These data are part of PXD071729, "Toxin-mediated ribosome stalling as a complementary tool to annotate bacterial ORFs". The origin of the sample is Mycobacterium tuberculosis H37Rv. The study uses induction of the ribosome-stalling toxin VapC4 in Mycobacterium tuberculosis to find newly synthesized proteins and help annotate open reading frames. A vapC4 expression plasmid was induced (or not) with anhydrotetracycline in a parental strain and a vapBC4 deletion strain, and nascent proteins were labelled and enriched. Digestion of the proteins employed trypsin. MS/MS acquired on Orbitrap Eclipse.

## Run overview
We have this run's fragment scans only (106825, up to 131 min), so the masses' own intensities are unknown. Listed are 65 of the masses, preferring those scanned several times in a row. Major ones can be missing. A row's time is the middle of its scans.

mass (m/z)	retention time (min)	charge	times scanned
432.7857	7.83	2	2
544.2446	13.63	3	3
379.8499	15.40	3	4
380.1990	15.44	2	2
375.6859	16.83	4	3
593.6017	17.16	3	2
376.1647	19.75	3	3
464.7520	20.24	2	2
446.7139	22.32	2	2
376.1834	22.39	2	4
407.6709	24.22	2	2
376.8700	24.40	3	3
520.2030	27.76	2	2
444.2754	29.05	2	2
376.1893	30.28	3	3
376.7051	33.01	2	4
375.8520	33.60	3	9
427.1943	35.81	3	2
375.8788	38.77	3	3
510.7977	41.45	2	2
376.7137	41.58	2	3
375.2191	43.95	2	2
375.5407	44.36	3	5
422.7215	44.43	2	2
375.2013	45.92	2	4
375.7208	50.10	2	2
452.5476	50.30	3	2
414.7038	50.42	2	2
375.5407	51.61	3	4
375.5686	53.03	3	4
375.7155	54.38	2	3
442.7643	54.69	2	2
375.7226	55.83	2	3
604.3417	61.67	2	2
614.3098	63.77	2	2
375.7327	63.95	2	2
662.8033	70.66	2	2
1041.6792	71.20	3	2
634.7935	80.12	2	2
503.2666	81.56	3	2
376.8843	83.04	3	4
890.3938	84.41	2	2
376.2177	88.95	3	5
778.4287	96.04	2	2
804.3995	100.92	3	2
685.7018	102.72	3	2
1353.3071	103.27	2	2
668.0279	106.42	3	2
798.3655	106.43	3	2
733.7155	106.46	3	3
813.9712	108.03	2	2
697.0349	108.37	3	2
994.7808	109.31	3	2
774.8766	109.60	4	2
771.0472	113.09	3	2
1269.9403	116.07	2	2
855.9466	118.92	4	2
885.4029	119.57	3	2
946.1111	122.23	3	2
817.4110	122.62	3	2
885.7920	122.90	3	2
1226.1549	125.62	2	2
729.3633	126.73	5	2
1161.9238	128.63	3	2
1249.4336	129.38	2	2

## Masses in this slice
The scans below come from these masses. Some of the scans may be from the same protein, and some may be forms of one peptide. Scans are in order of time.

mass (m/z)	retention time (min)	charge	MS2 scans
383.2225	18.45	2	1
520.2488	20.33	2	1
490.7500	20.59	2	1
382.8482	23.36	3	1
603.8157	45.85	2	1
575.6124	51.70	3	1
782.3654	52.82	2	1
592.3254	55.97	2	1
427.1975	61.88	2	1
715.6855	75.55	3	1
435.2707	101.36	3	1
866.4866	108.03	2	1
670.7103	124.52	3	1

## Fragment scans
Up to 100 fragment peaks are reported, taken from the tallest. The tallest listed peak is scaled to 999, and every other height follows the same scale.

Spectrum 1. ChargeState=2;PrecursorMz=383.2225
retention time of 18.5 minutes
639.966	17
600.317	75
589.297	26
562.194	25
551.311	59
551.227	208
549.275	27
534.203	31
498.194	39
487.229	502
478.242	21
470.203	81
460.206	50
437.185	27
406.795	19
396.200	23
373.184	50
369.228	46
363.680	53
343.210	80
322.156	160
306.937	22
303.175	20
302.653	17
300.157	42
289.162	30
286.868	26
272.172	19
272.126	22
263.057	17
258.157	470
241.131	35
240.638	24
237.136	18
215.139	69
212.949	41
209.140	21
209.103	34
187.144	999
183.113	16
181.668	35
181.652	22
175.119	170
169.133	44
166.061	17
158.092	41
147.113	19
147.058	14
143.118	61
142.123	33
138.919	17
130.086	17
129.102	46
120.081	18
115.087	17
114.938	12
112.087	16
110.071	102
Top hit: unassigned

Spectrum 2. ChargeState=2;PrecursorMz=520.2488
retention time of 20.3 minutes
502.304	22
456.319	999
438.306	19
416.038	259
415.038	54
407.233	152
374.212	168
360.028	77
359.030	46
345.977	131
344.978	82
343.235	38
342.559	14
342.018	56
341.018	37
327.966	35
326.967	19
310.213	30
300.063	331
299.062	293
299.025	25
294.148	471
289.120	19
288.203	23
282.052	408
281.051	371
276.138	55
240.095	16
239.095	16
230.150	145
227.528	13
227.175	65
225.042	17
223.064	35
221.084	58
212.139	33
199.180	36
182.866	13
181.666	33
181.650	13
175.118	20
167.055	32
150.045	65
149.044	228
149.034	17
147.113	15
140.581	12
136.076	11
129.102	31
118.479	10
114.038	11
Top hit: no peptide assigned

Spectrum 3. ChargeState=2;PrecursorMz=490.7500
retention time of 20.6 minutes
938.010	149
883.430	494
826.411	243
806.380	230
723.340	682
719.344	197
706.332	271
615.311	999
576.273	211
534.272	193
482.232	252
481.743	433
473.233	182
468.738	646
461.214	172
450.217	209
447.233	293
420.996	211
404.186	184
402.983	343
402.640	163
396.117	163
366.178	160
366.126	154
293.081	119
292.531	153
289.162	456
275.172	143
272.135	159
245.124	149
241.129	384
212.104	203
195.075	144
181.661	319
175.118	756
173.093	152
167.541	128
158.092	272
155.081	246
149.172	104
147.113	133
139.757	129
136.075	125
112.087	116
Top hit: TRFENASR [confident]
From: Putative diacyglycerol O-acyltransferase Rv2484c (Rv2484c, P9WKB3)
Peak annotations:
* 175.118 = y1
* 723.340 = y6
* 481.743 = precursor-H2O^2+
* 241.129 = b2-NH3
* 447.233 = y4
* 158.092 = y1-NH3
* 482.232 = precursor-NH3^2+
* 806.380 = b7
* 576.273 = y5
* 719.344 = b6
* 534.272 = b4
* 245.124 = y2-NH3
* 112.087 = imm R-NH3

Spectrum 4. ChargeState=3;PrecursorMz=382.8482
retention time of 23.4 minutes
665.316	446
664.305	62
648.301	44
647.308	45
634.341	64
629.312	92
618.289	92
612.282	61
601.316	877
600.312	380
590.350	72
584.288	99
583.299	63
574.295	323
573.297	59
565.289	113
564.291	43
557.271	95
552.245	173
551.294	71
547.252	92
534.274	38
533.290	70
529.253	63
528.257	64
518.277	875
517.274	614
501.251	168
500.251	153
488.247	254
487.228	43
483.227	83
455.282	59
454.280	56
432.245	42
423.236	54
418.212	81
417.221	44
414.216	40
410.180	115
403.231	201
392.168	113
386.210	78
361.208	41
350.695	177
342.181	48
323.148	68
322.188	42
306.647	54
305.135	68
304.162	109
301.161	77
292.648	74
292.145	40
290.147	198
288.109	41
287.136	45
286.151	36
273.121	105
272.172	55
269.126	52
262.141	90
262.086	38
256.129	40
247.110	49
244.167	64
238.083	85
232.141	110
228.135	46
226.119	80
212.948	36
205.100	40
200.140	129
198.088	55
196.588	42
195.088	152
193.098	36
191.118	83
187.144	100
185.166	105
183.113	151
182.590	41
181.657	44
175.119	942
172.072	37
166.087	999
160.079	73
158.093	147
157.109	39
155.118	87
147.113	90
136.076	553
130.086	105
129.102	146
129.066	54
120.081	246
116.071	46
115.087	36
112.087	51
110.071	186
Top hit: HGQSYGNVER [confident]
From: Probable phosphoglycerate mutase (Phosphoglyceromutase) (Phosphoglycerate phosphomutase) (Rv3837c, P96241)
Peak annotations:
* 175.119 = y1
* 517.274 = y4
* 136.076 = imm Y
* 574.295 = y5
* 403.231 = y3
* 110.071 = imm H
* 500.251 = y4-NH3
* 195.088 = b2
* 158.093 = y1-NH3
* 410.180 = b4
* 392.168 = b4-H2O
* 304.162 = y2
* 273.121 = GQS internal
* 557.271 = y5-NH3
* 323.148 = b3
* 305.135 = b3-H2O
* 112.087 = imm R-NH3
* 287.136 = y2-NH3
* 196.588 = b4-H2O^2+
* 157.109 = y1-H2O
* 286.151 = y2-H2O

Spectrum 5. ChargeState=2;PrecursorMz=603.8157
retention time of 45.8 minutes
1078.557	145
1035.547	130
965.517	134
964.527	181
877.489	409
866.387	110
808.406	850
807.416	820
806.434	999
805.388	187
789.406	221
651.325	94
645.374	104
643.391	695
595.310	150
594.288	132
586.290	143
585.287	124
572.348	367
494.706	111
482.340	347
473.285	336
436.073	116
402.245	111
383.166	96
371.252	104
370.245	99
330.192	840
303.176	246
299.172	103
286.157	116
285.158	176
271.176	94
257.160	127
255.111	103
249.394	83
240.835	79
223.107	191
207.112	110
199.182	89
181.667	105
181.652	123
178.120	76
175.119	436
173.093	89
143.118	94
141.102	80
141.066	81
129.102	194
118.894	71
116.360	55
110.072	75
Top hit: GAGGSAYAVAVQR [confident]
From: Possible acyltransferase (Rv3815c, O07808)
Peak annotations:
* 643.391 = y6
* 175.119 = y1
* 877.489 = y8
* 572.348 = y5
* 473.285 = y4
* 303.176 = y2
* 805.388 = b10
* 964.527 = y9
* 595.310 = precursor-NH3^2+
* 1078.557 = y11
* 402.245 = y3
* 299.172 = AVQ internal
* 383.166 = b6-H2O

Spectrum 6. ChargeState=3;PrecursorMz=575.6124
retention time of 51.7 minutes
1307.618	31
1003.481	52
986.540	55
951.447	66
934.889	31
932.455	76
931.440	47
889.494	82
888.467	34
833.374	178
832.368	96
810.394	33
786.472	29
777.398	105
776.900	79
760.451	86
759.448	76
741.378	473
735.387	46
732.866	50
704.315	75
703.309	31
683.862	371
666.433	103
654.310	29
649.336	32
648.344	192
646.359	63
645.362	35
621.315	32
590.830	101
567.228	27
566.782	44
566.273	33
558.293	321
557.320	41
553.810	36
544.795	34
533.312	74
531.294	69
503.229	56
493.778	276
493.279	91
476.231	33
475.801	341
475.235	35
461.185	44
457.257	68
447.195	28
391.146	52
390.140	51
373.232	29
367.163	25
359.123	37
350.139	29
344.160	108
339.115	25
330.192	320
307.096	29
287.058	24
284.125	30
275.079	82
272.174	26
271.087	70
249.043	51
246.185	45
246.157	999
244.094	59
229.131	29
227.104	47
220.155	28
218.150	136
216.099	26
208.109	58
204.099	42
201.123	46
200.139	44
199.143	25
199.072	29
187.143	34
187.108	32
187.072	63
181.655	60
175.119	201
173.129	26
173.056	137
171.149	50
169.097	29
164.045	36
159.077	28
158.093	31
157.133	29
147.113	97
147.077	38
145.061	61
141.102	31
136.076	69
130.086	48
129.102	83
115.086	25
Top hit: DGADADDDQRPAPLLR [confident]
From: ESX conserved component EccC2. ESX-2 type VII secretion system protein. Possible membrane protein (eccC2, O05450)
Peak annotations:
* 741.378 = y13^2+
* 683.862 = y12^2+
* 475.801 = y8^2+
* 175.119 = y1
* 648.344 = y11^2+
* 173.056 = b2
* 777.398 = y14^2+ isotope
* 666.433 = y6
* 590.830 = y10^2+
* 776.900 = y14^2+
* 533.312 = y9^2+
* 145.061 = a2
* 244.094 = b3
* 732.866 = y13-NH3^2+
* 359.123 = b4
* 158.093 = y1-NH3
* 216.099 = a3

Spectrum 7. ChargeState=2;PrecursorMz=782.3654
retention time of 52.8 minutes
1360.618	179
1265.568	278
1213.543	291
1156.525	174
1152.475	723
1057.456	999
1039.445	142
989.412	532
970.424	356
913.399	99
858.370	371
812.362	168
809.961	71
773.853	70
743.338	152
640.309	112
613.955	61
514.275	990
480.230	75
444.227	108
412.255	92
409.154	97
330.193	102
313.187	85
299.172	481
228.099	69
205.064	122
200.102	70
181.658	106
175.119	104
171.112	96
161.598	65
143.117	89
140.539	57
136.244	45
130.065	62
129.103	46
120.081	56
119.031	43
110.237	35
Top hit: VAQLYMDNDPQNR [confident]
From: ESX conserved component EccC2. ESX-2 type VII secretion system protein. Possible membrane protein (eccC2, O05450)
Peak annotations:
* 514.275 = y4
* 1152.475 = y9
* 989.412 = y8
* 299.172 = b3
* 858.370 = y7
* 1265.568 = y10
* 743.338 = y6
* 175.119 = y1
* 171.112 = b2
* 412.255 = b4
* 143.117 = a2
* 313.187 = AQL internal
* 200.102 = AQ internal
* 773.853 = precursor-NH3^2+

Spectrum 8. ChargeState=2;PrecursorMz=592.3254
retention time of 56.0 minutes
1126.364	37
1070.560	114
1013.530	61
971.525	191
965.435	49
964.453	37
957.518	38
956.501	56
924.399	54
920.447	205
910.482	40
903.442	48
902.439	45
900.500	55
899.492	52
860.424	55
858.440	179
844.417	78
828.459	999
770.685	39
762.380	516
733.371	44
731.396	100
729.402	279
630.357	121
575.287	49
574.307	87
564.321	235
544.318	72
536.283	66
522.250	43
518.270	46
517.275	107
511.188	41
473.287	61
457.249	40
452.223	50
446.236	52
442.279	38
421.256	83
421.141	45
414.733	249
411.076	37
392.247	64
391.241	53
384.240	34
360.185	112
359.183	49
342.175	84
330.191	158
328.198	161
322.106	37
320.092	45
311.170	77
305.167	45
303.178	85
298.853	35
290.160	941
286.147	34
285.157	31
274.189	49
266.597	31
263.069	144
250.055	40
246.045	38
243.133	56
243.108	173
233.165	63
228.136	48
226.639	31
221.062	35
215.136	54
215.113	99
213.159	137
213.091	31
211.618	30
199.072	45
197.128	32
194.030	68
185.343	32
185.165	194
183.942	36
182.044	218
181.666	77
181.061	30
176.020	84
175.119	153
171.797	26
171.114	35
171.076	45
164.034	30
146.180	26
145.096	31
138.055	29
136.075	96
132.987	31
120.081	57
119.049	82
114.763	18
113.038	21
Top hit: LGGGAPTLAEAAR [confident]
From: Possible acyltransferase (Rv3815c, O07808)
Peak annotations:
* 828.459 = y8
* 414.733 = y8^2+
* 243.108 = GGGA internal
* 175.119 = y1
* 630.357 = y6
* 1070.560 = y12
* 517.275 = y5
* 731.396 = y7
* 536.283 = b7-H2O
* 1013.530 = y11
* 956.501 = y10
* 900.500 = y9 isotope
* 899.492 = y9
* 446.236 = y4
* 228.136 = b3
* 171.114 = b2
* 285.157 = b4
Probably co-isolated: DM[+15.9949]GTPEDFVR [z=2] - b2 263.069, y2 274.189, b3 320.092, b4 421.141, y3 421.256, y6 762.380, y8 920.447

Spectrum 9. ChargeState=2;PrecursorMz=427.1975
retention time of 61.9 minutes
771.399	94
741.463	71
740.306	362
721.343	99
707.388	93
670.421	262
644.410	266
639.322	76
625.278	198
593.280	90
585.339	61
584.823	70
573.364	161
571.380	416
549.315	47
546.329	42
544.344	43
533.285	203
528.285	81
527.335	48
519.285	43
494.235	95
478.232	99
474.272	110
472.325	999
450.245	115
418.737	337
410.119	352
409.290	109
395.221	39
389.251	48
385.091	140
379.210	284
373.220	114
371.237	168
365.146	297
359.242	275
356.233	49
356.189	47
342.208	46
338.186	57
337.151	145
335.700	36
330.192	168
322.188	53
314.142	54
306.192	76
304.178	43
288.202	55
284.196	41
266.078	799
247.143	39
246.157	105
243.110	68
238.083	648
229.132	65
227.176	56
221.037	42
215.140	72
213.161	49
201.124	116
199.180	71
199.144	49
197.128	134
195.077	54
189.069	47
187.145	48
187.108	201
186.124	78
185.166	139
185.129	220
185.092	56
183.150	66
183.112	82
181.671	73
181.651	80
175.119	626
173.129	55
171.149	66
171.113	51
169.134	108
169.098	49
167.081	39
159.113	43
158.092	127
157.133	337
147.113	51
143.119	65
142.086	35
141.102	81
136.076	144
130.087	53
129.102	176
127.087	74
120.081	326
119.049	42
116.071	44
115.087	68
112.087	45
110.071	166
Top hit: IDMDGFR [confident]
From: ESX conserved component EccC2. ESX-2 type VII secretion system protein. Possible membrane protein (eccC2, O05450)
Peak annotations:
* 175.119 = y1
* 740.306 = y6
* 120.081 = imm F
* 379.210 = y3
* 625.278 = y5
* 158.092 = y1-NH3
* 201.124 = a2
* 494.235 = y4
* 322.188 = y2
* 112.087 = imm R-NH3
* 304.178 = y2-H2O

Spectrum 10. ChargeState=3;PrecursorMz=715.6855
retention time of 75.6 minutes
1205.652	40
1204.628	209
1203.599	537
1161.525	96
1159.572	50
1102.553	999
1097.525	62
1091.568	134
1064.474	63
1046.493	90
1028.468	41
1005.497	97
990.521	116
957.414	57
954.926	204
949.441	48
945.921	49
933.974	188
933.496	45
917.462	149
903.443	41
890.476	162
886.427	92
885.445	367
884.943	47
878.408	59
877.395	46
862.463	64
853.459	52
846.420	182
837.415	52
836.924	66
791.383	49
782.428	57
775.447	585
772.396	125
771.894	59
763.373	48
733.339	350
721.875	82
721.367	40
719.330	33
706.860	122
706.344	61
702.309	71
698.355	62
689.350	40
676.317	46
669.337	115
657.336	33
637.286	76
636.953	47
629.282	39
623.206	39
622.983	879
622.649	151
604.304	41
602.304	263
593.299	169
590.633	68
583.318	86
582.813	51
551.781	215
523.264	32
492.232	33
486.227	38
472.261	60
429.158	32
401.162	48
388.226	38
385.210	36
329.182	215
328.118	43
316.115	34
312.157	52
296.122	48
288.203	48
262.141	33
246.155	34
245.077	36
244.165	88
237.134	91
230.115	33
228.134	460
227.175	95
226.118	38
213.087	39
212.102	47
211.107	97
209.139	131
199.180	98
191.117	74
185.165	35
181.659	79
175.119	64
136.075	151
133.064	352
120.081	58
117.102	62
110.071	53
Top hit: LGGGAPTLAEAARM[+15.9949]EADEAAAR with an M+1 precursor [unlikely]
From: Possible acyltransferase (Rv3815c, O07808), if the peptide is right
Peak annotations:
* 228.134 = b3
* 583.318 = b13^2+
* 175.119 = y1
* 388.226 = y4
* 246.155 = y2

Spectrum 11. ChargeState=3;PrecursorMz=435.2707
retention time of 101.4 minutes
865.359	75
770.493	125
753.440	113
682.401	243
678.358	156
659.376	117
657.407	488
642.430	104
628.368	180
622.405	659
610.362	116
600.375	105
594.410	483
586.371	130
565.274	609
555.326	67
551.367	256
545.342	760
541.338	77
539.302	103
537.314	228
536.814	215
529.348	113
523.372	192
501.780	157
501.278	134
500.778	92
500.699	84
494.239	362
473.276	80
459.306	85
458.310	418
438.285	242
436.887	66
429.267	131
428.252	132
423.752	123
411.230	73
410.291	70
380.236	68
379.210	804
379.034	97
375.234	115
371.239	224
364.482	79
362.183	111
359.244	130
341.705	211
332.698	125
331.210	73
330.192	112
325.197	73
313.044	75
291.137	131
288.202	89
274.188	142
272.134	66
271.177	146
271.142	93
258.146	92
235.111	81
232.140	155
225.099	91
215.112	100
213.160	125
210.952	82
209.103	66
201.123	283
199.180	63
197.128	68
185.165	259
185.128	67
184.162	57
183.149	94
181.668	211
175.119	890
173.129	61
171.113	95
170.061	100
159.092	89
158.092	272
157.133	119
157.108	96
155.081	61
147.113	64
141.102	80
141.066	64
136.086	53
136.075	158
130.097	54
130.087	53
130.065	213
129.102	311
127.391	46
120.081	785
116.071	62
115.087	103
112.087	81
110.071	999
Top hit: RPALLAHSVAIR [confident]
From: Probable phosphoglycerate mutase (Phosphoglyceromutase) (Phosphoglycerate phosphomutase) (Rv3837c, P96241)
Peak annotations:
* 110.071 = imm H
* 175.119 = y1
* 545.342 = y5
* 622.405 = b6
* 594.410 = a6
* 458.310 = y4
* 158.092 = y1-NH3
* 551.367 = b5
* 682.401 = y6
* 438.285 = b4
* 341.705 = y6^2+
* 523.372 = a5
* 271.177 = y2-NH3
* 429.267 = precursor-H2O^3+
* 359.244 = y3
* 332.698 = y6-H2O^2+
* 423.752 = b8^2+
* 753.440 = y7
* 157.108 = y1-H2O
* 258.146 = SVA internal
* 288.202 = y2
* 112.087 = imm R-NH3
* 325.197 = b3
* 410.291 = a4
* 380.236 = b7^2+

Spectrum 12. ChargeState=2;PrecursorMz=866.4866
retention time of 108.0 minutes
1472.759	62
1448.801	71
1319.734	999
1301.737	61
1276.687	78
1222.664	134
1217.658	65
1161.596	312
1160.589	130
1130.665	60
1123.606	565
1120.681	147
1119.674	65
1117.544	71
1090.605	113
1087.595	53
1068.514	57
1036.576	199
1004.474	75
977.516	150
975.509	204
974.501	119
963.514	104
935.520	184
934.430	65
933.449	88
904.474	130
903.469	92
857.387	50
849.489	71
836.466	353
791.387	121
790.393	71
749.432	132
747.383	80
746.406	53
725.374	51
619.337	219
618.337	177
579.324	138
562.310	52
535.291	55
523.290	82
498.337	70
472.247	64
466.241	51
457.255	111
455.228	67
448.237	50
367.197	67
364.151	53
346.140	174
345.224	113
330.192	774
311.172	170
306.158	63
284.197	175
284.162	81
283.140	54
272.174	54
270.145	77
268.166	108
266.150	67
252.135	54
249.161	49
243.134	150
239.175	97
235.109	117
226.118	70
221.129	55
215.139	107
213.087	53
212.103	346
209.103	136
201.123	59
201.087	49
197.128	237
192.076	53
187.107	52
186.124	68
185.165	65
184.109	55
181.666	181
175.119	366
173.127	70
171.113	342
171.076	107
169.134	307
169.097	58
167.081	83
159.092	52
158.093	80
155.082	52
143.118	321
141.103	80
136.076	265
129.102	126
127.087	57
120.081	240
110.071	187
Top hit: AVLEPVSTVSGILGYAR [confident]
From: Putative diacyglycerol O-acyltransferase Rv2484c (Rv2484c, P9WKB3)
Peak annotations:
* 1319.734 = y13
* 1123.606 = y11
* 175.119 = y1
* 836.466 = y8
* 171.113 = b2
* 143.118 = a2
* 136.076 = imm Y
* 1036.576 = y10
* 284.197 = b3
* 579.324 = y5
* 749.432 = y7
* 284.162 = PVS internal
* 158.093 = y1-NH3
* 266.150 = PVS-H2O internal
* 562.310 = y11^2+
* 466.241 = y4
Probably co-isolated: TSAPNVWALGDVASWR [z=2] - y5 618.337, y8 903.469, y9 974.501, y10 1160.589

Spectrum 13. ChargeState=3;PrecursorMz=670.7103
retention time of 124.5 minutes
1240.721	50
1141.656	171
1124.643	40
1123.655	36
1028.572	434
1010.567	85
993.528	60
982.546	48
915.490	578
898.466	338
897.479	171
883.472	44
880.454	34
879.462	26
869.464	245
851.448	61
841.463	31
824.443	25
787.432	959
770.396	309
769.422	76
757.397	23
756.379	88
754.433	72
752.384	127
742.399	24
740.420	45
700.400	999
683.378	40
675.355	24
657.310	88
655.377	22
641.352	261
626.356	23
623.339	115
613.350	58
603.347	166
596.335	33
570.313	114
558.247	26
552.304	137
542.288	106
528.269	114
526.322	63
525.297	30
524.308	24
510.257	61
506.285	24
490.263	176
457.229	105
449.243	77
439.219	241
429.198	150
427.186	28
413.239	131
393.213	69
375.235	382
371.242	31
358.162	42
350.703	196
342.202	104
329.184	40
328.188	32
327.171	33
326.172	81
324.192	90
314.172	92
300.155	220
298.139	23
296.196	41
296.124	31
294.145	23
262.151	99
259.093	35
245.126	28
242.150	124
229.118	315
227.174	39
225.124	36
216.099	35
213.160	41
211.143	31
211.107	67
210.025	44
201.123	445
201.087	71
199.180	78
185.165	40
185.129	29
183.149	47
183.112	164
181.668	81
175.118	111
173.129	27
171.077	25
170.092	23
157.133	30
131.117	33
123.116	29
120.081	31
Top hit: EVLDLAEVILQSPLDISR [confident]
From: Putative diacyglycerol O-acyltransferase Rv2484c (Rv2484c, P9WKB3)
Peak annotations:
* 700.400 = y6
* 787.432 = y7
* 915.490 = y8
* 201.123 = a2
* 1028.572 = y9
* 375.235 = y3
* 898.466 = y8-NH3
* 229.118 = b2
* 770.396 = b7
* 641.352 = b6
* 869.464 = b8
* 439.219 = b4-H2O
* 300.155 = DLA internal
* 350.703 = y6^2+
* 490.263 = y4
* 897.479 = y8-H2O
* 1141.656 = y10
* 603.347 = y5
* 429.198 = DLAE internal
* 552.304 = b5-H2O
* 413.239 = LDLA internal
* 752.384 = b7-H2O
* 242.150 = LQ internal
* 623.339 = b6-H2O
* 570.313 = b5
* 175.118 = y1
* 457.229 = b4
* 342.202 = b3
* 262.151 = y2
* 314.172 = LAE internal
* 324.192 = b3-H2O
* 1010.567 = y9-H2O
* 326.172 = PLD internal
* 199.180 = IL-CO internal
* 449.243 = y8-H2O^2+
* 769.422 = y7-H2O
* 201.087 = AE internal
* 211.107 = b2-H2O
* 851.448 = b8-H2O
* 1240.721 = y11
* 982.546 = b9
* 183.149 = PL-CO internal
* 213.160 = VL internal
* 185.165 = VL-CO internal
* 683.378 = y6-NH3
* 329.184 = LQS internal
* 227.174 = IL internal
* 1123.655 = y10-H2O
* 216.099 = QS internal
* 328.188 = VLD internal
* 211.143 = PL internal
* 841.463 = a8
* 157.133 = LA-CO internal
* 185.129 = LA internal
* 245.126 = y2-NH3
* 742.399 = a7

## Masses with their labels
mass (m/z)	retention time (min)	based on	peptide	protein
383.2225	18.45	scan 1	unknown	-
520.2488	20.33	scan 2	unknown	-
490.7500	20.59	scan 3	TRFENASR	Rv2484c
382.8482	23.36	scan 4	HGQSYGNVER	Probable phosphoglycerate mutase (Phosphoglyceromutase) (Phosphoglycerate phosphomutase) (P96241)
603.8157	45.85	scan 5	GAGGSAYAVAVQR	Possible acyltransferase (O07808)
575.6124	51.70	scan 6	DGADADDDQRPAPLLR	eccC2
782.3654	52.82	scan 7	VAQLYMDNDPQNR	eccC2
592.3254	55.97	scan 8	LGGGAPTLAEAAR	Possible acyltransferase (O07808)
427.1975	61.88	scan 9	IDMDGFR	eccC2
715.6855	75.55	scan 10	LGGGAPTLAEAARM[+15.9949]EADEAAAR with an M+1 precursor (only a guess)	Possible acyltransferase (O07808), if the peptide is right
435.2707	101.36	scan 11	RPALLAHSVAIR	Probable phosphoglycerate mutase (Phosphoglyceromutase) (Phosphoglycerate phosphomutase) (P96241)
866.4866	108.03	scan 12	AVLEPVSTVSGILGYAR	Rv2484c
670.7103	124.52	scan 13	EVLDLAEVILQSPLDISR	Rv2484c

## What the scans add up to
- Scans 3, 12 and 13: 3 peptides of Putative diacyglycerol O-acyltransferase Rv2484c (Rv2484c, P9WKB3). These scans cover residues 51-58, 104-121 and 216-232 of its 491 residues.
- Scans 4 and 11: 2 peptides of Probable phosphoglycerate mutase (Phosphoglyceromutase) (Phosphoglycerate phosphomutase) (Rv3837c, P96241). These scans cover residues 10-19 and 48-59 of its 232 residues.
- Scans 5 and 8: 2 peptides of Possible acyltransferase (Rv3815c, O07808). These scans cover residues 93-105 and 220-232 of its 251 residues. Scan 10 may belong here too.
- Scans 6, 7 and 9: 3 peptides of ESX conserved component EccC2. ESX-2 type VII secretion system protein. Possible membrane protein (eccC2, O05450). These scans cover residues 400-415, 965-971 and 1346-1358 of its 1396 residues.